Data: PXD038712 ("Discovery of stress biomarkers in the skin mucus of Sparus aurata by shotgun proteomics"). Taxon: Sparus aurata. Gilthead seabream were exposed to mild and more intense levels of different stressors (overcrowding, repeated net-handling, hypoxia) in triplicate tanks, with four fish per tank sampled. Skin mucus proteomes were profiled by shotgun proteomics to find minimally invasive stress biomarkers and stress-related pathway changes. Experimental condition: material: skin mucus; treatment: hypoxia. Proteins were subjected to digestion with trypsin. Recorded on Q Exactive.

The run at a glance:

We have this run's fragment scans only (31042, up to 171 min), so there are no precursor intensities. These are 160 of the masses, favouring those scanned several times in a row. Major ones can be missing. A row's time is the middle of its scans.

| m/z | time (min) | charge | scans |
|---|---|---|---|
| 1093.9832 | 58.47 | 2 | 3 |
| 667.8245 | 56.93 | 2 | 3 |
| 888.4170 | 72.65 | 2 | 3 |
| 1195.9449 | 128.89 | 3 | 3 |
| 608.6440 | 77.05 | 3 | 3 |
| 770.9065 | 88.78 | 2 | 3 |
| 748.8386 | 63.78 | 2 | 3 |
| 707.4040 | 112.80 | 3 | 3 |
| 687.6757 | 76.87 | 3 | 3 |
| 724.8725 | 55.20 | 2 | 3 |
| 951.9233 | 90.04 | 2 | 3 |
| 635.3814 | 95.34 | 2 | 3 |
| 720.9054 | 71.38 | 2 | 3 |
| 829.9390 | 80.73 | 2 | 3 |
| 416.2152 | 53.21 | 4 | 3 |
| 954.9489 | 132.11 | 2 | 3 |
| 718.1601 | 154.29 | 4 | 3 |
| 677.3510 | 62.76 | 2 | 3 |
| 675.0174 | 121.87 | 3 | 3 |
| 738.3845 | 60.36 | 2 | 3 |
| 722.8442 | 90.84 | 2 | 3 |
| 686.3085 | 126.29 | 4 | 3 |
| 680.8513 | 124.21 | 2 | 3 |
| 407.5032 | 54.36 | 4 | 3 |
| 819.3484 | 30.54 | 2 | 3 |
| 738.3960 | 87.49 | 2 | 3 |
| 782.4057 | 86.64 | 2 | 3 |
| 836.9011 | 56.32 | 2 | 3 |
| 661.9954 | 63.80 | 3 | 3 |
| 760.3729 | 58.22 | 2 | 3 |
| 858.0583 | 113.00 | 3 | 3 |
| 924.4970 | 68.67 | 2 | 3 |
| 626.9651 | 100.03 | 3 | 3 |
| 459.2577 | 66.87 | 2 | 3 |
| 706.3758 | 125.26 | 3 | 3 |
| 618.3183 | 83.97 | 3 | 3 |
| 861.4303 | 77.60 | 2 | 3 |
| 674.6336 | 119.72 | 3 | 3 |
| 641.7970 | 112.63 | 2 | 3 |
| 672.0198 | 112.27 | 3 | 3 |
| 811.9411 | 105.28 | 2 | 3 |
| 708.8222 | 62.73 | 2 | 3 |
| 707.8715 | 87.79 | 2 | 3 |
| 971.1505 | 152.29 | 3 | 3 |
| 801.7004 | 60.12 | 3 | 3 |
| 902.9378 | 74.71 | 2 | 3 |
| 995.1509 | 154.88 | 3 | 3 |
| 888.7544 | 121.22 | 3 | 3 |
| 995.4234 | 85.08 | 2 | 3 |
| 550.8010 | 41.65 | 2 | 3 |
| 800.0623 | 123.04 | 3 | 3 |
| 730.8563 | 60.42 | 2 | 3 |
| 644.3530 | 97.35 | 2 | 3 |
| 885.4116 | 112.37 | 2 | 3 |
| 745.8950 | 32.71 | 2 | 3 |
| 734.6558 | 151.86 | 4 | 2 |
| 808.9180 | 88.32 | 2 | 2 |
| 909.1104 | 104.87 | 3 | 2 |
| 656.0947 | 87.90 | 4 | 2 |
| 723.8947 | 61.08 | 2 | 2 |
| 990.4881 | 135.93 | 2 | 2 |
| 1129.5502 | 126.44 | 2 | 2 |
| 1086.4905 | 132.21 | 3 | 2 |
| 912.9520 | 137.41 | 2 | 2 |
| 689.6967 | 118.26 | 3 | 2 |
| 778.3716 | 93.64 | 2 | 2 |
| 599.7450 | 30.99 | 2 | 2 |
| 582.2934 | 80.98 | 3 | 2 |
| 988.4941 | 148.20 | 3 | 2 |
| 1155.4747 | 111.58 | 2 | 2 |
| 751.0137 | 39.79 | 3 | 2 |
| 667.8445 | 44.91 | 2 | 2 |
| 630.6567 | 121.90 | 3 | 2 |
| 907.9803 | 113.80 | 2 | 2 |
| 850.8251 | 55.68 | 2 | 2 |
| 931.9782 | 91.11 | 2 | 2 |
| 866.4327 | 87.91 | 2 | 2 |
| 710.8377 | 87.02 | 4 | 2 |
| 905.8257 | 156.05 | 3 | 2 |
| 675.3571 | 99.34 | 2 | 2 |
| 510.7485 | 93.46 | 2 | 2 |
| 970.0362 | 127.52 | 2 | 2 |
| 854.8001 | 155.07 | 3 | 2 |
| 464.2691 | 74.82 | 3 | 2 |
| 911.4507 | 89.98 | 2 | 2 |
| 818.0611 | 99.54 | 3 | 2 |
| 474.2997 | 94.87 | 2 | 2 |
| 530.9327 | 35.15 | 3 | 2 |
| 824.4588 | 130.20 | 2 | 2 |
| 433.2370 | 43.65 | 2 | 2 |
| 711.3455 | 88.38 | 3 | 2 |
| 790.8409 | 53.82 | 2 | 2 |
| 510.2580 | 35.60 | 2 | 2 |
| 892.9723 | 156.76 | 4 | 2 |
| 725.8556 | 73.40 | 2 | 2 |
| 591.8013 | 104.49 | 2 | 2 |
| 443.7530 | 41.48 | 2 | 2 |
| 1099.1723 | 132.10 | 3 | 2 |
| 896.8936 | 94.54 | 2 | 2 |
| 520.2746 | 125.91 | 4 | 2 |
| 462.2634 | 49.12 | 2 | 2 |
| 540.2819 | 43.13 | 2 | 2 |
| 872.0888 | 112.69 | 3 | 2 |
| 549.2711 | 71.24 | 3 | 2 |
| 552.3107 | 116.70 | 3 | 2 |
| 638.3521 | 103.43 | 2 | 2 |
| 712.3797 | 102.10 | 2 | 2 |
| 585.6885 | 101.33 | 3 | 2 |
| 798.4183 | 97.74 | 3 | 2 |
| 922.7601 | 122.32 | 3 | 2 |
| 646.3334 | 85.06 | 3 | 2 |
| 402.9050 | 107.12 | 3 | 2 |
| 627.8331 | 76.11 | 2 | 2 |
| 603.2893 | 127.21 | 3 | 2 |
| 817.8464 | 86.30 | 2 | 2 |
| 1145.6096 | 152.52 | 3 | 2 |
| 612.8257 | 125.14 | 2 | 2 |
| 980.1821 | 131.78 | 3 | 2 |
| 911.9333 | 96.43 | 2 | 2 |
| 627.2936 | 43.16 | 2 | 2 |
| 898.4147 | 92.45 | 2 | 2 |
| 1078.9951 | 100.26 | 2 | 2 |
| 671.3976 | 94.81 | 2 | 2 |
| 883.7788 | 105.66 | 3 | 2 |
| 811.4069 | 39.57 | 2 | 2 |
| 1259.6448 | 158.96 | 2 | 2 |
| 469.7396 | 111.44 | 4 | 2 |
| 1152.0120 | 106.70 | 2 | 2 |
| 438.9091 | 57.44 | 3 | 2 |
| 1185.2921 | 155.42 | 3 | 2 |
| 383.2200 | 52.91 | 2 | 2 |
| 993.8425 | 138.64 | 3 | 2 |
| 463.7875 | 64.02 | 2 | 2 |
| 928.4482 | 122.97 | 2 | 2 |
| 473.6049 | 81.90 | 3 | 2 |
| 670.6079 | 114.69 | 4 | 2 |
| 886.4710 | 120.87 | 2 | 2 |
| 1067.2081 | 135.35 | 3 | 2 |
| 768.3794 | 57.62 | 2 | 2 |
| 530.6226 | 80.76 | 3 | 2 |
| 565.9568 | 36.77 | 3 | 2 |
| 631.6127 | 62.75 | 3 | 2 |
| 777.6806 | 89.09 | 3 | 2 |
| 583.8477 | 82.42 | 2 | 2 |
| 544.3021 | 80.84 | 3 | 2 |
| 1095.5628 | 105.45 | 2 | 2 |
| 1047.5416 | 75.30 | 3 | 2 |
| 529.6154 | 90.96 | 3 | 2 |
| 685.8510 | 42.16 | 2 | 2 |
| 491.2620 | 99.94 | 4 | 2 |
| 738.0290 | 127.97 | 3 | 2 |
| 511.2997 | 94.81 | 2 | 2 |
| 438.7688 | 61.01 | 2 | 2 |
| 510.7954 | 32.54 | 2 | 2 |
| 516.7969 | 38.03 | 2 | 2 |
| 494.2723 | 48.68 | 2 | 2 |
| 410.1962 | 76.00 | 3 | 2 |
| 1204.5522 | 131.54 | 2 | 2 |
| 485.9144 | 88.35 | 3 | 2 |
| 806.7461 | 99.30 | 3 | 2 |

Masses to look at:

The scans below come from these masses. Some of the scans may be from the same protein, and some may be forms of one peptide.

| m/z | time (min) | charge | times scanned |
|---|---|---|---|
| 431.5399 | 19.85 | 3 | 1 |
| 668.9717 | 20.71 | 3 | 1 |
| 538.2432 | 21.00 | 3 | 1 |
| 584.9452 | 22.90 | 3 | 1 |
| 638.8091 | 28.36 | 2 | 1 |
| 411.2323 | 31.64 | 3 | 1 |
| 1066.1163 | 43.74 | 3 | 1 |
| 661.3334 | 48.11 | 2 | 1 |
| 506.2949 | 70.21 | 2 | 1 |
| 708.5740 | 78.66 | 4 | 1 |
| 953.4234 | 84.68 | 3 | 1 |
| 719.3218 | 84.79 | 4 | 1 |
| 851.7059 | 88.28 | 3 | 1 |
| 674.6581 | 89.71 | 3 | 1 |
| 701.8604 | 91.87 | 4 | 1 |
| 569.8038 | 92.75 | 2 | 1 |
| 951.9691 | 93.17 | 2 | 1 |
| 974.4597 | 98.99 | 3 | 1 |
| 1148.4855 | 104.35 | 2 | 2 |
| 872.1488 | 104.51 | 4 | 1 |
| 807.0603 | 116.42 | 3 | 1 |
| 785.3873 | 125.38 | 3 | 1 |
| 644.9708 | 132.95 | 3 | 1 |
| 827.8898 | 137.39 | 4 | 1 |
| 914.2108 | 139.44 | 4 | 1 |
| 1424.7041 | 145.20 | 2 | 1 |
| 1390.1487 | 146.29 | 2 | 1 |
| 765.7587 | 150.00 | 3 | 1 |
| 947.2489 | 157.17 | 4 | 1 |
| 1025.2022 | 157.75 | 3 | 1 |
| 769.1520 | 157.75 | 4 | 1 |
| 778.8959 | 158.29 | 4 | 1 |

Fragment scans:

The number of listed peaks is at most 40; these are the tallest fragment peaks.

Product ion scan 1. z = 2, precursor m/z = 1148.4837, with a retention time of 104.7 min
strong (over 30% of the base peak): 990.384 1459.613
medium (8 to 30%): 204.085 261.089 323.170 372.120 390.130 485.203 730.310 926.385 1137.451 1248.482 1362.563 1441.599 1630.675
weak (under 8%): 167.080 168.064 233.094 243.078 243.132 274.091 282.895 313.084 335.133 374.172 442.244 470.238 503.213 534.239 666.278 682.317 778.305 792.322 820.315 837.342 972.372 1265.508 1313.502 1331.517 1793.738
First choice: EMELYGNPPQFPDEDEEEK
Certainty: 0.99
Annotated peaks: 534.239 -> y(4) | 778.305 -> y(6) | 990.384 -> y(8) | 1137.451 -> y(9) | 1265.508 -> y(10) | 1362.563 -> y(11) | 1459.613 -> y(12) | 730.310 -> y(12)(2+) | 1630.675 -> y(14) | 1793.738 -> y(15) | 261.089 -> b(2) | 390.130 -> b(3) | 503.213 -> b(4) | 666.278 -> b(5) | 837.342 -> b(7) | 972.372 -> y(8)-H2O | 1248.482 -> y(10)-NH3 | 1441.599 -> y(12)-H2O | 243.078 -> b(2)-H2O | 372.120 -> b(3)-H2O | 485.203 -> b(4)-H2O | 820.315 -> b(7)-NH3 | 233.094 -> a(2) | 243.132 -> EL internal | 323.170 -> PPQ internal | 335.133 -> YGN internal | 374.172 -> MEL internal | 470.238 -> PPQF internal | 682.317 -> PPQFPD internal

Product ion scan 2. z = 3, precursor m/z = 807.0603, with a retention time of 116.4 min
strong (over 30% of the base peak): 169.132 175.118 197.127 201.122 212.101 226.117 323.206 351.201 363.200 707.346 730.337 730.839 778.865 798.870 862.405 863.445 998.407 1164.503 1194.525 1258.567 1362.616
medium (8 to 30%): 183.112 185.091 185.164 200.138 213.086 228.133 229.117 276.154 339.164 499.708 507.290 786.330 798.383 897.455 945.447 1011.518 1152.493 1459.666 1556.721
First choice: GVPAGMPPGVPPPAPVPDYMSEEK
Certainty: 0.90
Annotated peaks: 276.154 -> y(2) | 786.330 -> y(6) | 998.407 -> y(8) | 499.708 -> y(8)(2+) | 1194.525 -> y(10) | 1362.616 -> y(12) | 1459.666 -> y(13) | 730.337 -> y(13)(2+) | 1556.721 -> y(14) | 778.865 -> y(14)(2+) | 707.346 -> b(8) | 863.445 -> b(10) | 945.447 -> y(18)-NH3(2+) | 226.117 -> PAG internal | 351.201 -> PPGV internal | 363.200 -> PPPA internal | 730.839 -> y(13)(2+) M+1

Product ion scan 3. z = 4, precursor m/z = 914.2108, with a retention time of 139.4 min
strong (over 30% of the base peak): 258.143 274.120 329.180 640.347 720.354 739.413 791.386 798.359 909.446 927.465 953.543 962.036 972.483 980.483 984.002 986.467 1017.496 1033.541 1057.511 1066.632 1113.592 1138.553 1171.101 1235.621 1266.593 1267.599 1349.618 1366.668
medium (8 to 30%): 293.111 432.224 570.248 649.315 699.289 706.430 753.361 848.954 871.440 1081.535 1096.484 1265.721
First choice: SGVEYIAAPAGSAADEVVINAC[Carbamidomethyl]NEQAITLVHTNLR
Certainty: 0.90
Annotated peaks: 640.347 -> y(5) | 739.413 -> y(6) | 953.543 -> y(8) | 1066.632 -> y(9) | 1265.721 -> y(11) | 927.465 -> y(16)(2+) | 984.002 -> y(17)(2+) | 1033.541 -> y(18)(2+) | 649.315 -> b(6) | 720.354 -> b(7) | 791.386 -> b(8) | 329.180 -> TNL internal

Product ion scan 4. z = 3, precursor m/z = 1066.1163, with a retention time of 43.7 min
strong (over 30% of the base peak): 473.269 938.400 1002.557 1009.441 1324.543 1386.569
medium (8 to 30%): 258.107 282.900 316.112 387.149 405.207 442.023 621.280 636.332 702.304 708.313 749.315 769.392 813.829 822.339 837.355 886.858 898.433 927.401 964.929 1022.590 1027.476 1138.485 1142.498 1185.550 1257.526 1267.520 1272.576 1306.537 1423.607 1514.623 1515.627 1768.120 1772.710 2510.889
First choice: unidentified
Seems to contain ions of: EVQRQQEEDDEQEEVGEEATESTDTER, charge 3, m/z 1065.78; its peaks: 405.207 -> y(3) | 621.280 -> y(5) | 708.313 -> y(6) | 769.392 -> b(6) | 837.355 -> y(7) | 898.433 -> b(7) | 938.400 -> y(8) | 1009.441 -> y(9) | 1027.476 -> b(8) | 1138.485 -> y(10) | 1257.526 -> b(10) | 1267.520 -> y(11) | 1324.543 -> y(12) | 1386.569 -> b(11) | 1772.710 -> b(14)

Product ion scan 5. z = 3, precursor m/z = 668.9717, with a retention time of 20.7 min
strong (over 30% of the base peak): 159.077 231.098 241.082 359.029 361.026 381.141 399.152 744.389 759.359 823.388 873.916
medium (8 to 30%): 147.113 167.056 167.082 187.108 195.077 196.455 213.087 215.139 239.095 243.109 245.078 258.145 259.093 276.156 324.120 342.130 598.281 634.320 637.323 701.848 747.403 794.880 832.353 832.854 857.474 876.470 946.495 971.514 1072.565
First choice: EETGADESNTNLPNKEEK
Certainty: 0.99
Annotated peaks: 147.113 -> y(1) | 276.156 -> y(2) | 744.389 -> y(6) | 857.474 -> y(7) | 971.514 -> y(8) | 1072.565 -> y(9) | 637.323 -> y(11)(2+) | 701.848 -> y(12)(2+) | 759.359 -> y(13)(2+) | 794.880 -> y(14)(2+) | 823.388 -> y(15)(2+) | 873.916 -> y(16)(2+) | 259.093 -> b(2) | 258.145 -> y(2)-H2O | 241.082 -> b(2)-H2O | 342.130 -> b(3)-H2O | 399.152 -> b(4)-H2O | 231.098 -> a(2) | 159.077 -> TG internal | 245.078 -> DE internal | 598.281 -> PNKEE internal

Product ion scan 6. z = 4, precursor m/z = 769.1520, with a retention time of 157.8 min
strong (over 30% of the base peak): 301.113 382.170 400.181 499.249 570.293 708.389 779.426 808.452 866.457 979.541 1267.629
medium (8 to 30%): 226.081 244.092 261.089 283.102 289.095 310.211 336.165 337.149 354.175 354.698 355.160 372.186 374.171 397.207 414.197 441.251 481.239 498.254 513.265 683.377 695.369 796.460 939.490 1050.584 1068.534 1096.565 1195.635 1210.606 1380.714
First choice: ENGVVPVIMEILGQDVLGC[Carbamidomethyl]ALSAPLTSYK
Certainty: 0.99
Annotated peaks: 397.207 -> y(3) | 498.254 -> y(4) | 708.389 -> y(6) | 354.698 -> y(6)(2+) | 779.426 -> y(7) | 866.457 -> y(8) | 979.541 -> y(9) | 1050.584 -> y(10) | 1210.606 -> y(11) | 1267.629 -> y(12) | 1380.714 -> y(13) | 244.092 -> b(2) | 301.113 -> b(3) | 400.181 -> b(4) | 499.249 -> b(5) | 695.369 -> b(7) | 808.452 -> b(8) | 939.490 -> b(9) | 1068.534 -> b(10) | 226.081 -> b(2)-H2O | 283.102 -> b(3)-H2O | 382.170 -> b(4)-H2O | 481.239 -> b(5)-H2O | 372.186 -> a(4) | 261.089 -> ME internal | 289.095 -> GC[Carbamidomethyl]A internal | 310.211 -> PVI internal | 374.171 -> IME internal | 414.197 -> LGQD internal | 441.251 -> PVIM internal | 570.293 -> PVIME internal | 683.377 -> PVIMEI internal

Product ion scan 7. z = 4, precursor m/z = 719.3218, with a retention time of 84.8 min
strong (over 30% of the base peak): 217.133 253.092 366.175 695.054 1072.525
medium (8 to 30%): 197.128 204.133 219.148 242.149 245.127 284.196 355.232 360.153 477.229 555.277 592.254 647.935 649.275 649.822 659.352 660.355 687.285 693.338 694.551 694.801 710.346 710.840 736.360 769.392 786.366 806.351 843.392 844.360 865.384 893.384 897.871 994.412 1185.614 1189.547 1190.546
First choice: VPFDAATLHESSAM[Oxidation]AAQHGMVDDGSGEK
Certainty: 0.85
Annotated peaks: 477.229 -> y(5) | 592.254 -> y(6) | 806.351 -> y(8) | 994.412 -> y(10) | 687.285 -> y(20)(3+) | 844.360 -> y(25)(3+) | 893.384 -> y(26)(3+) | 694.551 -> y(27)(4+) | 197.128 -> b(2) | 694.801 -> y(27)(4+) M+1 | 695.054 -> y(27)(4+) M+2

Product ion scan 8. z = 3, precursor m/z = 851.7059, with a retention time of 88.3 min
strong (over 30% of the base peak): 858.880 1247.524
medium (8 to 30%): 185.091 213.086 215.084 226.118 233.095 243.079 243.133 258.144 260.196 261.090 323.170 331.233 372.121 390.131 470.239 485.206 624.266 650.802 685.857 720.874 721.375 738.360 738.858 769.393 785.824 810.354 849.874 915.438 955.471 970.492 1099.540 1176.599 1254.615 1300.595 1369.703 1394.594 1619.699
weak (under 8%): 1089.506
Compared with scan 1, this peptide measures about 257.14 Da heavier. Recurring here: that scan's b(2) and b(3). Shifted by that mass, divided by the ion's charge: scan 1's y(8) to 1247.524 (y(10) here), y(9) to 1394.594 (y(11) here), y(11) to 1619.699 (y(13) here), y(12)(2+) to 858.880 (y(14)(2+) here).
First choice: EMELYGNPPQFPDEDEEEKEK
Certainty: 0.90
Annotated peaks: 1247.524 -> y(10) | 624.266 -> y(10)(2+) | 1394.594 -> y(11) | 1619.699 -> y(13) | 810.354 -> y(13)(2+) | 858.880 -> y(14)(2+) | 261.090 -> b(2) | 390.131 -> b(3) | 258.144 -> y(2)-H2O | 849.874 -> y(14)-H2O(2+) | 243.079 -> b(2)-H2O | 372.121 -> b(3)-H2O | 485.206 -> b(4)-H2O | 233.095 -> a(2) | 185.091 -> PD-CO internal | 213.086 -> PD internal | 226.118 -> PQ internal | 243.133 -> EL internal | 323.170 -> PPQ internal | 470.239 -> PPQF internal
Another precursor seems to contribute: RIDAAQNWLADPNSSPEGEENIK, charge 3, m/z 852.08; its peaks: 260.196 -> y(2) | 769.393 -> b(7) | 915.438 -> y(8) | 955.471 -> b(8) | 1089.506 -> y(10) | 1254.615 -> b(11) | 1300.595 -> y(12)

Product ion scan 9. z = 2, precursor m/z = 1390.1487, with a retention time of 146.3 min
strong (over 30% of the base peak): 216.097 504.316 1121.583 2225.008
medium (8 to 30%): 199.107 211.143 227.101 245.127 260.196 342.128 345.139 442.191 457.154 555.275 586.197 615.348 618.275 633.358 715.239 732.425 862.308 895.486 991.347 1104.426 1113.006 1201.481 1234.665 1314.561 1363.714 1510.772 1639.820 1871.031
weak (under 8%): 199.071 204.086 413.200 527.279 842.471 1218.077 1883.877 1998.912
First choice: SQEPLPEDDEEFELPEYVEPFLK
Certainty: 0.99
Annotated peaks: 260.196 -> y(2) | 504.316 -> y(4) | 633.358 -> y(5) | 732.425 -> y(6) | 895.486 -> y(7) | 1121.583 -> y(9) | 1234.665 -> y(10) | 1363.714 -> y(11) | 1510.772 -> y(12) | 1639.820 -> y(13) | 1883.877 -> y(15) | 1998.912 -> y(16) | 2225.008 -> y(18) | 1113.006 -> y(18)(2+) | 1218.077 -> y(20)(2+) | 216.097 -> b(2) | 345.139 -> b(3) | 442.191 -> b(4) | 555.275 -> b(5) | 615.348 -> y(5)-H2O | 199.071 -> b(2)-NH3 | 527.279 -> a(5) | 199.107 -> EP-CO internal | 211.143 -> PL internal | 227.101 -> EP internal | 245.127 -> PF internal | 342.128 -> PED internal | 457.154 -> PEDD internal | 586.197 -> PEDDE internal | 618.275 -> PEYVE internal | 715.239 -> PEDDEE internal

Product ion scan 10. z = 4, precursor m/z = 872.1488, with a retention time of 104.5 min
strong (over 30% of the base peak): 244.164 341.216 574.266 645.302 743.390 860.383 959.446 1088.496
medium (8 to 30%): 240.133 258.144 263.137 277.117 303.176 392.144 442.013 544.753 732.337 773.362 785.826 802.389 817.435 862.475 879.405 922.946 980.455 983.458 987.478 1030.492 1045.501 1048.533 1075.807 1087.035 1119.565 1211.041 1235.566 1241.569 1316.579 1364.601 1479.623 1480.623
First choice: no confident match

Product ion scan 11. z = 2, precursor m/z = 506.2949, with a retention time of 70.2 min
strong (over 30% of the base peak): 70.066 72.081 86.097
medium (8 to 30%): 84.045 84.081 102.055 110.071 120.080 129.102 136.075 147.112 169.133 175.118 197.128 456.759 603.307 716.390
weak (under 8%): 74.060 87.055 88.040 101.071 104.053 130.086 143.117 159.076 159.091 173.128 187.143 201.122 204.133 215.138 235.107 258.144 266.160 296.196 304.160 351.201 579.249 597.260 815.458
First choice: VPVLGLEER
Certainty: 0.99
Annotated peaks: 175.118 -> y(1) | 304.160 -> y(2) | 603.307 -> y(5) | 716.390 -> y(6) | 815.458 -> y(7) | 456.759 -> y(8)(2+) | 197.128 -> b(2) | 296.196 -> b(3) | 169.133 -> a(2) | 70.066 -> immonium P | 72.081 -> immonium V | 84.045 -> immonium E-H2O | 86.097 -> immonium L/I | 102.055 -> immonium E

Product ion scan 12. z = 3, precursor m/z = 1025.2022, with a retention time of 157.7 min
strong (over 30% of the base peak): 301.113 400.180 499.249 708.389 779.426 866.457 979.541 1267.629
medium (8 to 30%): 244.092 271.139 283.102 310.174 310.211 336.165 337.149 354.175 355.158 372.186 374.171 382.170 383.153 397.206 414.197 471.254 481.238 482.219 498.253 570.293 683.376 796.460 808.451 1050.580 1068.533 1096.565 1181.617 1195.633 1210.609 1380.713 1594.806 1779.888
Same neutral mass as scan 6, in a different charge state and at about the same time. Recurring here: that scan's y(6), y(7), y(8), y(9), y(10), y(11), y(12) and y(13).
First choice: ENGVVPVIMEILGQDVLGC[Carbamidomethyl]ALSAPLTSYK
Certainty: 0.99
Annotated peaks: 310.174 -> y(2) | 397.206 -> y(3) | 498.253 -> y(4) | 708.389 -> y(6) | 779.426 -> y(7) | 866.457 -> y(8) | 979.541 -> y(9) | 1050.580 -> y(10) | 1210.609 -> y(11) | 1267.629 -> y(12) | 1380.713 -> y(13) | 1779.888 -> y(17) | 244.092 -> b(2) | 301.113 -> b(3) | 400.180 -> b(4) | 499.249 -> b(5) | 808.451 -> b(8) | 1068.533 -> b(10) | 1181.617 -> b(11) | 1594.806 -> b(15) | 283.102 -> b(3)-H2O | 382.170 -> b(4)-H2O | 383.153 -> b(4)-NH3 | 481.238 -> b(5)-H2O | 482.219 -> b(5)-NH3 | 372.186 -> a(4) | 471.254 -> a(5) | 271.139 -> NGV internal | 310.211 -> PVI internal | 374.171 -> IME internal | 414.197 -> LGQD internal | 570.293 -> PVIME internal | 683.376 -> PVIMEI internal

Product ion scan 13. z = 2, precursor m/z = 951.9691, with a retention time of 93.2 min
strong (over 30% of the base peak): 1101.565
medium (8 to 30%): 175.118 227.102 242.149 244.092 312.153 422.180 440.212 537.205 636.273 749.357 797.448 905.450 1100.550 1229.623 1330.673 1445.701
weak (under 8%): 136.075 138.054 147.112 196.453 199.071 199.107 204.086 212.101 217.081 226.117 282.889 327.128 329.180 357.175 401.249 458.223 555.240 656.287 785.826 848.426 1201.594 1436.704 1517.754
First choice: ESLQDTQPVGVLVDSC[Carbamidomethyl]R
Certainty: 0.99
Annotated peaks: 175.118 -> y(1) | 422.180 -> y(3) | 537.205 -> y(4) | 636.273 -> y(5) | 749.357 -> y(6) | 848.426 -> y(7) | 905.450 -> y(8) | 1101.565 -> y(10) | 1229.623 -> y(11) | 1330.673 -> y(12) | 1445.701 -> y(13) | 217.081 -> b(2) | 458.223 -> b(4) | 199.071 -> b(2)-H2O | 312.153 -> b(3)-H2O | 440.212 -> b(4)-H2O | 555.240 -> b(5)-H2O | 656.287 -> b(6)-H2O | 226.117 -> QP internal | 242.149 -> LQ internal | 244.092 -> QD internal | 329.180 -> SLQ internal | 357.175 -> LQD internal

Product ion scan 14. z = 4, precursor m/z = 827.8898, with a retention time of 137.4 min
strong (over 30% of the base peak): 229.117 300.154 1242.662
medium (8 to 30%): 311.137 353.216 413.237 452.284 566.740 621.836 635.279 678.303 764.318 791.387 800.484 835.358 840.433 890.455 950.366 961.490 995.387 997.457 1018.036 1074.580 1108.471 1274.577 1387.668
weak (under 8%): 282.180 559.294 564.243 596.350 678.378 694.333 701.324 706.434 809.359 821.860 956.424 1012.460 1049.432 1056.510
First choice: M[Oxidation]MVDRDGEVTVTNDGATILSMMDVDHQIAK
Certainty: 0.30
Competing matches: MM[Oxidation]VDRDGEVTVTNDGATILSMMDVDHQIAK (0.30)
Annotated peaks under the best match: 596.350 -> y(5) | 1056.510 -> y(9) | 1274.577 -> y(11) | 1387.668 -> y(12) | 694.333 -> y(12)(2+) | 950.366 -> b(8) | 1049.432 -> b(9) | 566.740 -> b(10)-H2O(2+)
Another precursor seems to contribute: DLALPAIAVIGDQSSGK, charge 2, m/z 827.95; its peaks: 229.117 -> b(2) | 300.154 -> b(3) | 413.237 -> b(4) | 678.303 -> y(7) | 791.387 -> y(8) | 890.455 -> y(9) | 961.490 -> y(10) | 1074.580 -> y(11) | 1242.662 -> y(13)

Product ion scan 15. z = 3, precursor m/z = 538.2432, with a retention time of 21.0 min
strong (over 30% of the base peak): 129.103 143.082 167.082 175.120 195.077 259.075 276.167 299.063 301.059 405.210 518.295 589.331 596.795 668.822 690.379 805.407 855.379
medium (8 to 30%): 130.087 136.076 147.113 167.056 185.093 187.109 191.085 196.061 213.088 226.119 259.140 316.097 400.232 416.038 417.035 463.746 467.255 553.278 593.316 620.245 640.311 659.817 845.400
First choice: EM[Oxidation]GSSGDKDTALETR
Certainty: 0.99
Annotated peaks: 175.120 -> y(1) | 276.167 -> y(2) | 405.210 -> y(3) | 518.295 -> y(4) | 589.331 -> y(5) | 690.379 -> y(6) | 805.407 -> y(7) | 467.255 -> y(8)(2+) | 553.278 -> y(10)(2+) | 596.795 -> y(11)(2+) | 640.311 -> y(12)(2+) | 668.822 -> y(13)(2+) | 259.140 -> y(2)-NH3 | 659.817 -> y(13)-H2O(2+) | 213.088 -> b(2)-CH4SO | 259.075 -> b(2)-H2O | 316.097 -> b(3)-H2O

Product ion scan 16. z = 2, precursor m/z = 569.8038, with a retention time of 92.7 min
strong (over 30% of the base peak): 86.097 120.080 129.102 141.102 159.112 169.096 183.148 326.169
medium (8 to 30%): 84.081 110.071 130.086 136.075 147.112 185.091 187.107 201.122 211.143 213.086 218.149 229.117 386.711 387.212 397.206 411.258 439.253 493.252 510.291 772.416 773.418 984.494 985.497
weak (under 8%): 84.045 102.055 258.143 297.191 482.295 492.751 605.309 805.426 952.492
First choice: SVFSISLEEK
Certainty: 0.90
Annotated peaks: 147.112 -> y(1) | 605.309 -> y(5) | 805.426 -> y(7) | 952.492 -> y(8) | 187.107 -> b(2) | 129.102 -> y(1)-H2O | 130.086 -> y(1)-NH3 | 258.143 -> y(2)-H2O | 169.096 -> b(2)-H2O | 159.112 -> a(2) | 84.045 -> immonium E-H2O | 84.081 -> immonium K-NH3 | 86.097 -> immonium L/I | 102.055 -> immonium E | 120.080 -> immonium F
Another precursor seems to contribute: APLDIPIPDPAKEEAK, charge 3, m/z 568.65; its peaks: 218.149 -> y(2) | 397.206 -> b(4) | 510.291 -> b(5) | 772.416 -> y(7) | 984.494 -> y(9)

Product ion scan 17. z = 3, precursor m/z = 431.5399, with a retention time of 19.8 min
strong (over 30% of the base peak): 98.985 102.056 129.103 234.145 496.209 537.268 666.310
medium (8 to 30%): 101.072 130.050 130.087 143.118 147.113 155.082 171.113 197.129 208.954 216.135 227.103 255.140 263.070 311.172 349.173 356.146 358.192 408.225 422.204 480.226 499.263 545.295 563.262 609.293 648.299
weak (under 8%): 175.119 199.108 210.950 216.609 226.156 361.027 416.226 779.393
First choice: EAKPEELM[Oxidation]DSK
Certainty: 0.99
Annotated peaks: 147.113 -> y(1) | 234.145 -> y(2) | 349.173 -> y(3) | 496.209 -> y(4) | 609.293 -> y(5) | 129.103 -> y(1)-H2O | 130.087 -> y(1)-NH3 | 216.135 -> y(2)-H2O | 545.295 -> y(5)-CH4SO | 311.172 -> b(3)-H2O | 408.225 -> b(4)-H2O | 537.268 -> b(5)-H2O | 666.310 -> b(6)-H2O | 779.393 -> b(7)-H2O | 102.056 -> a(1) | 199.108 -> PE-CO internal | 226.156 -> KP internal | 227.103 -> PE internal | 263.070 -> M[Oxidation]D internal | 356.146 -> PEE internal

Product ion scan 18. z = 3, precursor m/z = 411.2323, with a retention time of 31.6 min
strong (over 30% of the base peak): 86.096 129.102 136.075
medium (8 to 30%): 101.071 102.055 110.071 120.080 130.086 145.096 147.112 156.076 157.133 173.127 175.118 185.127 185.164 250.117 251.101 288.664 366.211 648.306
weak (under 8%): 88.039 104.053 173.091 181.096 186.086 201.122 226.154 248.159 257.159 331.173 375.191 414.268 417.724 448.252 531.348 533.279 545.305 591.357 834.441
First choice: LAGGVGGEPKPLH
Certainty: 0.90
Annotated peaks: 156.076 -> y(1) | 366.211 -> y(3) | 591.357 -> y(5) | 834.441 -> y(8) | 417.724 -> y(8)(2+) | 185.127 -> b(2) | 157.133 -> a(2) | 186.086 -> AGG internal | 86.096 -> immonium L/I | 102.055 -> immonium E | 110.071 -> immonium H

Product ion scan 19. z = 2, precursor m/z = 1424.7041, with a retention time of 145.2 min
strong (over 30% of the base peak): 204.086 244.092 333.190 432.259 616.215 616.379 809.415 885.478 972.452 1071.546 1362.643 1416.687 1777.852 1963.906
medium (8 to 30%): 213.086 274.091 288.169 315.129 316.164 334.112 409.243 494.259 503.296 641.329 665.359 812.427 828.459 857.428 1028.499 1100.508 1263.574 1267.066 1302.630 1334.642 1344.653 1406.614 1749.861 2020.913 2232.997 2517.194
First choice: RAEMANAIDQYVSNTIGEGPDLAVWK
Certainty: 0.90
Annotated peaks: 333.190 -> y(2) | 432.259 -> y(3) | 503.296 -> y(4) | 616.379 -> y(5) | 828.459 -> y(7) | 885.478 -> y(8) | 1071.546 -> y(10) | 857.428 -> b(8) | 972.452 -> b(9) | 1100.508 -> b(10) | 1263.574 -> b(11) | 1362.643 -> b(12) | 1777.852 -> b(16) | 1963.906 -> b(18) | 2020.913 -> b(19) | 2232.997 -> b(21) | 316.164 -> y(2)-NH3 | 1334.642 -> a(12) | 1749.861 -> a(16) | 213.086 -> PD internal | 244.092 -> DQ internal

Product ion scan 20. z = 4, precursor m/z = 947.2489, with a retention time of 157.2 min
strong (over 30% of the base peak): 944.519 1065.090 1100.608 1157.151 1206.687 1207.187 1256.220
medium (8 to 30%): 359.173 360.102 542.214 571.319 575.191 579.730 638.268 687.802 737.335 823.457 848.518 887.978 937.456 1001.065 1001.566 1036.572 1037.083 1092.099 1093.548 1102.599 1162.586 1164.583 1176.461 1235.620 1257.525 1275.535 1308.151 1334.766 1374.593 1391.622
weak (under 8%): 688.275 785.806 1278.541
First choice: SQDDEIGDGTTGVVVLAGALLEQAEQLLDRGIHPIR
Certainty: 0.90
Annotated peaks: 848.518 -> y(7) | 823.457 -> y(14)(2+) | 887.978 -> y(15)(2+) | 944.519 -> y(16)(2+) | 1001.065 -> y(17)(2+) | 1036.572 -> y(18)(2+) | 1065.090 -> y(19)(2+) | 1100.608 -> y(20)(2+) | 1157.151 -> y(21)(2+) | 1206.687 -> y(22)(2+) | 1256.220 -> y(23)(2+) | 575.191 -> b(5) | 688.275 -> b(6) | 1176.461 -> b(12) | 1275.535 -> b(13) | 1374.593 -> b(14) | 1092.099 -> y(20)-NH3(2+) | 1257.525 -> b(13)-H2O | 360.102 -> DDE internal | 1001.566 -> y(17)(2+) M+1 | 1207.187 -> y(22)(2+) M+1

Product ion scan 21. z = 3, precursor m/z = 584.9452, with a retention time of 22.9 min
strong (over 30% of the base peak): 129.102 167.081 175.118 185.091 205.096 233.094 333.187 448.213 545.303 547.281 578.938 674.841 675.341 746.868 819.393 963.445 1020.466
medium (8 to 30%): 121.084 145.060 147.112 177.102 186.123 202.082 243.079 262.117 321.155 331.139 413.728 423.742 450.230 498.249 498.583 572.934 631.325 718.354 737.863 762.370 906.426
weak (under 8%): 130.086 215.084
First choice: EMGSSGDKDTALETRR
Certainty: 0.90
Annotated peaks: 175.118 -> y(1) | 423.742 -> y(7)(2+) | 545.303 -> y(9)(2+) | 631.325 -> y(11)(2+) | 674.841 -> y(12)(2+) | 718.354 -> y(13)(2+) | 746.868 -> y(14)(2+) | 498.249 -> y(14)(3+) | 737.863 -> y(14)-H2O(2+) | 243.079 -> b(2)-H2O | 233.094 -> a(2) | 578.938 -> precursor-H2O(3+) | 498.583 -> y(14)(3+) M+1
Another precursor seems to contribute: FGGSGSQVDSAR, charge 2, m/z 584.27; its peaks: 205.096 -> b(2) | 262.117 -> b(3) | 333.187 -> y(3) | 448.213 -> y(4) | 547.281 -> y(5) | 675.341 -> y(6) | 762.370 -> y(7) | 819.393 -> y(8) | 906.426 -> y(9) | 963.445 -> y(10) | 1020.466 -> y(11)

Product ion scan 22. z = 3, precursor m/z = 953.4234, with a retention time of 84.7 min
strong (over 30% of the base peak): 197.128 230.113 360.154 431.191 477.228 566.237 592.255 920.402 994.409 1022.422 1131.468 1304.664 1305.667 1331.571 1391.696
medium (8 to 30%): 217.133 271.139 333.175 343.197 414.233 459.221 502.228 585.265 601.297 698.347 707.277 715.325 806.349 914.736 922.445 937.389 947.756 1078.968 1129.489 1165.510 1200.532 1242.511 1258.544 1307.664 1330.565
Relative to scan 7, the neutral mass is about 16.01 Da lighter. The peaks in common include that scan's b(2), y(5), y(6), y(8) and y(10).
First choice: VPFDAATLHESSAMAAQHGMVDDGSGEK
Certainty: 0.90
Annotated peaks: 333.175 -> y(3) | 477.228 -> y(5) | 592.255 -> y(6) | 707.277 -> y(7) | 806.349 -> y(8) | 937.389 -> y(9) | 994.409 -> y(10) | 1131.468 -> y(11) | 566.237 -> y(11)(2+) | 1330.565 -> y(13) | 1022.422 -> y(20)(2+) | 1078.968 -> y(21)(2+) | 1129.489 -> y(22)(2+) | 1200.532 -> y(24)(2+) | 1331.571 -> y(26)(2+) | 920.402 -> y(27)(3+) | 197.128 -> b(2) | 459.221 -> b(4) | 601.297 -> b(6) | 230.113 -> y(5)-H2O(2+) | 947.756 -> precursor-NH3(3+) | 271.139 -> AAQ internal | 360.154 -> PFD internal | 431.191 -> PFDA internal | 502.228 -> PFDAA internal

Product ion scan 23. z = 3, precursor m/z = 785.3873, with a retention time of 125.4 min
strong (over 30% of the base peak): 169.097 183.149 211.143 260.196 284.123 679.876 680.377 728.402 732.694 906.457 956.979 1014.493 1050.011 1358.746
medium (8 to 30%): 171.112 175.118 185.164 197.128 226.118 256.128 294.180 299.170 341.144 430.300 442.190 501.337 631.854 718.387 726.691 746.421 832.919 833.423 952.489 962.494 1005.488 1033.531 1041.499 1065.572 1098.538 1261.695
First choice: TGPADTFNDRVFASEMNAGILK
Certainty: 0.99
Annotated peaks: 260.196 -> y(2) | 430.300 -> y(4) | 501.337 -> y(5) | 746.421 -> y(7) | 962.494 -> y(9) | 1033.531 -> y(10) | 718.387 -> y(13)(2+) | 832.919 -> y(15)(2+) | 906.457 -> y(16)(2+) | 956.979 -> y(17)(2+) | 1014.493 -> y(18)(2+) | 1050.011 -> y(19)(2+) | 1098.538 -> y(20)(2+) | 732.694 -> y(20)(3+) | 256.128 -> b(3) | 442.190 -> b(5) | 1005.488 -> y(18)-H2O(2+) | 1041.499 -> y(19)-NH3(2+) | 169.097 -> PA internal | 171.112 -> GI internal | 226.118 -> GPA internal | 284.123 -> PAD internal | 341.144 -> GPAD internal | 833.423 -> y(15)(2+) M+1

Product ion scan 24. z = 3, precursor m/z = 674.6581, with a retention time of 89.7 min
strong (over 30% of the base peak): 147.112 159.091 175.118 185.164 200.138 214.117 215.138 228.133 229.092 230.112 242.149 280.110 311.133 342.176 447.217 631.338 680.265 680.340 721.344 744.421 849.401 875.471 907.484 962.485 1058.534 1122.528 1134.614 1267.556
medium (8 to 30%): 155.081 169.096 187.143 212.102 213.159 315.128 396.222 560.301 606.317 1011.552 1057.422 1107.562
First choice: QANEALKPLETFC[Carbamidomethyl]DETR
Certainty: 0.90
Annotated peaks: 175.118 -> y(1) | 680.265 -> y(5) | 1057.422 -> y(8) | 1267.556 -> y(10)

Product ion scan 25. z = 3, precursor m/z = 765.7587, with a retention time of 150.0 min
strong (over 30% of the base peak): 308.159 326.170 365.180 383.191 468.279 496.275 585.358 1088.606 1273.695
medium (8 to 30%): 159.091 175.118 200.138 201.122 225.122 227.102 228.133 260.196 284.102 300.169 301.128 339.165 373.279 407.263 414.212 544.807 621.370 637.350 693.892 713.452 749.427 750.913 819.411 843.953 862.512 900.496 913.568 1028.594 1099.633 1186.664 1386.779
First choice: [Gln->pyro-Glu]-QLTGLLWNLSSADSLKPDLLK
Certainty: 0.99
Annotated peaks: 260.196 -> y(2) | 373.279 -> y(3) | 585.358 -> y(5) | 713.452 -> y(6) | 913.568 -> y(8) | 1028.594 -> y(9) | 1099.633 -> y(10) | 1186.664 -> y(11) | 1273.695 -> y(12) | 637.350 -> y(12)(2+) | 1386.779 -> y(13) | 693.892 -> y(13)(2+) | 750.913 -> y(14)(2+) | 843.953 -> y(15)(2+) | 900.496 -> y(16)(2+) | 225.122 -> b(2) | 326.170 -> b(3) | 383.191 -> b(4) | 496.275 -> b(5) | 308.159 -> b(3)-H2O | 365.180 -> b(4)-H2O | 468.279 -> a(5) | 200.138 -> NL-CO internal | 201.122 -> LS internal | 228.133 -> NL internal | 300.169 -> LW internal | 301.128 -> WN internal | 414.212 -> LWN internal | 159.091 -> immonium W

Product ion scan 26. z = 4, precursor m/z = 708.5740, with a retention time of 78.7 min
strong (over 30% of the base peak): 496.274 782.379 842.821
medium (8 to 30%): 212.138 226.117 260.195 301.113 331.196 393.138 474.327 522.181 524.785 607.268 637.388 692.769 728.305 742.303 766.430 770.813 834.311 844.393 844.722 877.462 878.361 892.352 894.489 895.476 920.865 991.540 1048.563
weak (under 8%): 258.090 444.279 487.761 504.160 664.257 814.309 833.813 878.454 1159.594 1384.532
First choice: DGQPC[Carbamidomethyl]MDHDRQTGEGVGPQEYTLIK
Certainty: 0.90
Annotated peaks: 260.195 -> y(2) | 474.327 -> y(4) | 637.388 -> y(5) | 766.430 -> y(6) | 894.489 -> y(7) | 991.540 -> y(8) | 496.274 -> y(8)(2+) | 1048.563 -> y(9) | 524.785 -> y(9)(2+) | 844.393 -> y(22)(3+) | 301.113 -> b(3) | 814.309 -> b(14)(2+) | 842.821 -> b(15)(2+) | 892.352 -> b(16)(2+) | 920.865 -> b(17)(2+) | 877.462 -> y(7)-NH3 | 487.761 -> y(8)-NH3(2+) | 833.813 -> b(15)-H2O(2+) | 834.311 -> b(15)-NH3(2+) | 226.117 -> QP internal | 258.090 -> PC[Carbamidomethyl] internal | 844.722 -> y(22)(3+) M+1

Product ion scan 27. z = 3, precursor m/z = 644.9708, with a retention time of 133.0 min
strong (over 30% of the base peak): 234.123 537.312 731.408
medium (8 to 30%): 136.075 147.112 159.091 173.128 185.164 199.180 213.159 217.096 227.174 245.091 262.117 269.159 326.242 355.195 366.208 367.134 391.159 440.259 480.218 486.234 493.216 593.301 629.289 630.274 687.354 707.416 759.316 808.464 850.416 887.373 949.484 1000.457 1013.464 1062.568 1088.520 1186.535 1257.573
First choice: NFEATLAWLQEHAC[Carbamidomethyl]SR
Certainty: 0.99
Annotated peaks: 493.216 -> y(4) | 630.274 -> y(5) | 759.316 -> y(6) | 887.373 -> y(7) | 1000.457 -> y(8) | 1186.535 -> y(9) | 1257.573 -> y(10) | 629.289 -> y(10)(2+) | 262.117 -> b(2) | 391.159 -> b(3) | 245.091 -> b(2)-NH3 | 234.123 -> a(2) | 159.091 -> immonium W
Another precursor seems to contribute: DNHLLGTFDLTGIPPAPR, charge 3, m/z 645.34; its peaks: 367.134 -> b(3) | 440.259 -> y(4) | 480.218 -> b(4) | 537.312 -> y(5) | 593.301 -> b(5) | 707.416 -> y(7) | 808.464 -> y(8) | 1013.464 -> b(9)

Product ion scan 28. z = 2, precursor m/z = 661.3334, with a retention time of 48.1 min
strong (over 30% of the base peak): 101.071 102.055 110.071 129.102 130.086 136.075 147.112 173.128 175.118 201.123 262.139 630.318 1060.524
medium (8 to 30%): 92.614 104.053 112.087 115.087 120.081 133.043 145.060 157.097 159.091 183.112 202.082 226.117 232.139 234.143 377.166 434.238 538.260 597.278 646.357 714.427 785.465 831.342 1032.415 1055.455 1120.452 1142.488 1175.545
First choice: RPLLAYAC[Carbamidomethyl]DDK
Certainty: 0.99
Annotated peaks: 147.112 -> y(1) | 262.139 -> y(2) | 377.166 -> y(3) | 714.427 -> b(6) | 785.465 -> b(7) | 1060.524 -> b(9) | 1175.545 -> b(10) | 129.102 -> y(1)-H2O | 130.086 -> y(1)-NH3 | 112.087 -> immonium R-NH3 | 133.043 -> immonium C(cam) | 136.075 -> immonium Y

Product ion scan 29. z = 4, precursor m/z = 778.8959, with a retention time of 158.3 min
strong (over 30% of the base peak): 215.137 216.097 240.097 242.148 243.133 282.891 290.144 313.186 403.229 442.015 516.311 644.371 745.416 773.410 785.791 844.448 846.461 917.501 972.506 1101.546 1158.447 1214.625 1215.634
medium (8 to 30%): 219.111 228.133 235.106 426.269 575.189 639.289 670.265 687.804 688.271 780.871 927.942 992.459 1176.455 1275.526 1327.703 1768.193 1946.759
Relative to scan 20, this peptide measures about 673.41 Da lighter. Recurring here: scan 20's b(5), b(6), b(12) and b(13).
First choice: SQDDEIGDGTTGVVVLAGALLEQAEQLLDR
Certainty: 0.99
Annotated peaks: 290.144 -> y(2) | 403.229 -> y(3) | 516.311 -> y(4) | 644.371 -> y(5) | 773.410 -> y(6) | 844.448 -> y(7) | 972.506 -> y(8) | 1101.546 -> y(9) | 1214.625 -> y(10) | 1327.703 -> y(11) | 216.097 -> b(2) | 575.189 -> b(5) | 688.271 -> b(6) | 1176.455 -> b(12) | 1275.526 -> b(13) | 670.265 -> b(6)-H2O | 1158.447 -> b(12)-H2O | 215.137 -> EI-CO internal | 242.148 -> QL internal | 243.133 -> EI internal | 313.186 -> LAGA internal | 1215.634 -> y(10) M+1

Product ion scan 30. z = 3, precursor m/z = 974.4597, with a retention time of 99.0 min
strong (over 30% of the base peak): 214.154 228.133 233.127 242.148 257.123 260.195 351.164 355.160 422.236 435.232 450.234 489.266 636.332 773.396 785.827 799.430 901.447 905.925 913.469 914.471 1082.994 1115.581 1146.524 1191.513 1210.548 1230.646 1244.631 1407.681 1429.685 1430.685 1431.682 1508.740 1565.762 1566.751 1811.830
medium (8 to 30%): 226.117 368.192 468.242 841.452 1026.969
First choice: QIGSVQQQGNAGGMGTYETIQHFNDIK
Certainty: 0.90
Annotated peaks: 260.195 -> y(2) | 489.266 -> y(4) | 636.332 -> y(5) | 773.396 -> y(6) | 901.447 -> y(7) | 1115.581 -> y(9) | 1244.631 -> y(10) | 1407.681 -> y(11) | 1508.740 -> y(12) | 1565.762 -> y(13) | 905.925 -> y(16)(2+) | 1026.969 -> y(19)(2+) | 242.148 -> b(2) | 1146.524 -> y(21)-NH3(2+) | 1210.548 -> y(22)-NH3(2+) | 368.192 -> b(4)-H2O | 468.242 -> b(5)-NH3 | 214.154 -> a(2) | 228.133 -> VQ internal | 257.123 -> QQ internal
Another precursor seems to contribute: IVQTYHVNMAGTNPYTTINPQEINAK, charge 3, m/z 973.16; its peaks: 799.430 -> y(7) | 841.452 -> b(7) | 913.469 -> y(8) | 1429.685 -> b(13)

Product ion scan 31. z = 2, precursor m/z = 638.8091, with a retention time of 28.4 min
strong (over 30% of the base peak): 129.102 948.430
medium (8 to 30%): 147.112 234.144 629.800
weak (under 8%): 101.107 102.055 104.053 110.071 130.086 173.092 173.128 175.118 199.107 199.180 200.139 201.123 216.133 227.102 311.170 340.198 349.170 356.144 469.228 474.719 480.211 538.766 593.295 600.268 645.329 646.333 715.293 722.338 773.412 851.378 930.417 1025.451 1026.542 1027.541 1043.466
Against scan 17, this peptide measures about 15.99 Da lighter. Recurring here: that scan's y(1), y(2) and y(3). Shifted by that mass: scan 17's y(4) to 480.211, y(5) to 593.295.
First choice: EAKPEELMDSK
Certainty: 0.99
Annotated peaks: 147.112 -> y(1) | 234.144 -> y(2) | 349.170 -> y(3) | 480.211 -> y(4) | 593.295 -> y(5) | 722.338 -> y(6) | 851.378 -> y(7) | 948.430 -> y(8) | 474.719 -> y(8)(2+) | 538.766 -> y(9)(2+) | 1043.466 -> b(9) | 129.102 -> y(1)-H2O | 130.086 -> y(1)-NH3 | 216.133 -> y(2)-H2O | 930.417 -> y(8)-H2O | 311.170 -> b(3)-H2O | 1025.451 -> b(9)-H2O | 102.055 -> a(1) | 173.092 -> a(2) | 629.800 -> precursor-H2O(2+) | 199.107 -> PE-CO internal | 200.139 -> AK internal | 227.102 -> PE internal | 356.144 -> PEE internal | 469.228 -> PEEL internal | 600.268 -> PEELM internal | 715.293 -> PEELMD internal | 101.107 -> immonium K | 104.053 -> immonium M

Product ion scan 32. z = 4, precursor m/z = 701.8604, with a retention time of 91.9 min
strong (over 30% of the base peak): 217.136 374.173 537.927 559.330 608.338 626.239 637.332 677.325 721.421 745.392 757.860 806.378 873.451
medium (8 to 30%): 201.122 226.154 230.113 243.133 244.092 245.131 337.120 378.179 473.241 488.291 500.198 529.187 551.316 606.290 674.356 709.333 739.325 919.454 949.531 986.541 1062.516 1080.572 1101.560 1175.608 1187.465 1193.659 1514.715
First choice: MLEVLGPKPDLPPGGSDDLQADAANRK
Certainty: 0.99
Annotated peaks: 488.291 -> y(4) | 559.330 -> y(5) | 674.356 -> y(6) | 745.392 -> y(7) | 873.451 -> y(8) | 986.541 -> y(9) | 1101.560 -> y(10) | 709.333 -> y(14)(2+) | 1514.715 -> y(15) | 757.860 -> y(15)(2+) | 537.927 -> y(16)(3+) | 245.131 -> b(2) | 374.173 -> b(3) | 473.241 -> b(4) | 1080.572 -> b(10) | 1193.659 -> b(11) | 217.136 -> a(2) | 226.154 -> PK internal | 243.133 -> LE internal | 529.187 -> PGGSDD internal | 551.316 -> PKPDL internal
Another precursor seems to contribute: SPDEASIDQDELEAEVC[Carbamidomethyl]AK, charge 3, m/z 702.64; its peaks: 378.179 -> y(3) | 500.198 -> b(5) | 606.290 -> y(5) | 677.325 -> y(6) | 919.454 -> y(8) | 1187.465 -> b(11)

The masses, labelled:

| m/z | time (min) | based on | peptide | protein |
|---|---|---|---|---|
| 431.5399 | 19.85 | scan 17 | EAKPEELM[Oxidation]DSK | VAPB |
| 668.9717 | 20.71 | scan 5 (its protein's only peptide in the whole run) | EETGADESNTNLPNKEEK | ubr7 (rests on one peptide) |
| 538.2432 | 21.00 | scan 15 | EM[Oxidation]GSSGDKDTALETR | ATIC |
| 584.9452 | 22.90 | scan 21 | EMGSSGDKDTALETRR | ATIC |
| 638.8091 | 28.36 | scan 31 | EAKPEELMDSK | VAPB |
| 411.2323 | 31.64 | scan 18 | LAGGVGGEPKPLH | PGM3 |
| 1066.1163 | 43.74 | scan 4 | unknown | - |
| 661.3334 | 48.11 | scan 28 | RPLLAYAC[Carbamidomethyl]DDK | THOC3 |
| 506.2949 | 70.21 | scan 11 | VPVLGLEER | LARS1 |
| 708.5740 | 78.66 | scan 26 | DGQPC[Carbamidomethyl]MDHDRQTGEGVGPQEYTLIK | LARS1 |
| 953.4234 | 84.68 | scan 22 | VPFDAATLHESSAMAAQHGMVDDGSGEK | GSN |
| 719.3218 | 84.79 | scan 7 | VPFDAATLHESSAM[Oxidation]AAQHGMVDDGSGEK | GSN |
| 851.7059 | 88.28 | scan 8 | EMELYGNPPQFPDEDEEEKEK | LARS1 |
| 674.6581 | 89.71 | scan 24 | QANEALKPLETFC[Carbamidomethyl]DETR | LARS1 |
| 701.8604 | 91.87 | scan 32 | MLEVLGPKPDLPPGGSDDLQADAANRK | GSN |
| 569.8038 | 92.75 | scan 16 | SVFSISLEEK | LARS1 |
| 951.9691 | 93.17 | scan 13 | ESLQDTQPVGVLVDSC[Carbamidomethyl]R | NAT10 |
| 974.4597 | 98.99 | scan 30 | QIGSVQQQGNAGGMGTYETIQHFNDIK | LMAN1 |
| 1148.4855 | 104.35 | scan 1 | EMELYGNPPQFPDEDEEEK | LARS1 |
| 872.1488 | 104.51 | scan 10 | unknown | - |
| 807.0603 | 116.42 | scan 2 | GVPAGMPPGVPPPAPVPDYMSEEK | PRPF8 |
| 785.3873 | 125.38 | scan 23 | TGPADTFNDRVFASEMNAGILK | LARS1 |
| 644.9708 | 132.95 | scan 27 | NFEATLAWLQEHAC[Carbamidomethyl]SR | LARS1 |
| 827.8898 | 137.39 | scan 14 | M[Oxidation]MVDRDGEVTVTNDGATILSMMDVDHQIAK (only a guess) | CCT5, if the peptide is right |
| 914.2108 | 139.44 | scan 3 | SGVEYIAAPAGSAADEVVINAC[Carbamidomethyl]NEQAITLVHTNLR | ATIC |
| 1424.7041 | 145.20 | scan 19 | RAEMANAIDQYVSNTIGEGPDLAVWK | ATIC |
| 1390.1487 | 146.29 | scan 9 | SQEPLPEDDEEFELPEYVEPFLK | PRPF8 |
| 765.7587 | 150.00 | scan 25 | [Gln->pyro-Glu]-QLTGLLWNLSSADSLKPDLLK | PKP1 |
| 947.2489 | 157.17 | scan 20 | SQDDEIGDGTTGVVVLAGALLEQAEQLLDRGIHPIR | CCT5 |
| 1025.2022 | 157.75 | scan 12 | ENGVVPVIMEILGQDVLGC[Carbamidomethyl]ALSAPLTSYK | LARS1 |
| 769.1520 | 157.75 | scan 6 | ENGVVPVIMEILGQDVLGC[Carbamidomethyl]ALSAPLTSYK | LARS1 |
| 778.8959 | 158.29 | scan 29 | SQDDEIGDGTTGVVVLAGALLEQAEQLLDR | CCT5 |

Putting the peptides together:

- Scans 1, 6, 8, 11, 12, 16, 23, 24, 26 and 27: 9 peptides of Leucine--tRNA ligase, cytoplasmic (LARS1, A0A671UWT6). These scans cover residues 108-128, 247-271, 352-380, 552-568, 570-585, 796-817, 1138-1146 and 1155-1164 of its 1186 residues.
- Scans 2 and 9: 2 peptides of Pre-mRNA-processing-splicing factor 8 (PRPF8, A0A671XKY5). These scans cover residues 9-32 and 370-392 of its 2338 residues.
- Scans 3, 15, 19 and 21: 4 peptides of Bifunctional purine biosynthesis protein ATIC (ATIC, A0A671WYC6). These scans cover residues 157-172, 483-508 and 553-587 of its 591 residues.
- Scans 7, 22 and 32: 2 peptides of Gelsolin (GSN, A0A671YZN2). These scans cover residues 259-285 and 409-436 of its 770 residues.
- Scans 20 and 29: 2 peptides of T-complex protein 1 subunit epsilon (CCT5, A0A671XH78). These scans cover residues 97-132 of its 541 residues. Scan 14 may belong here too.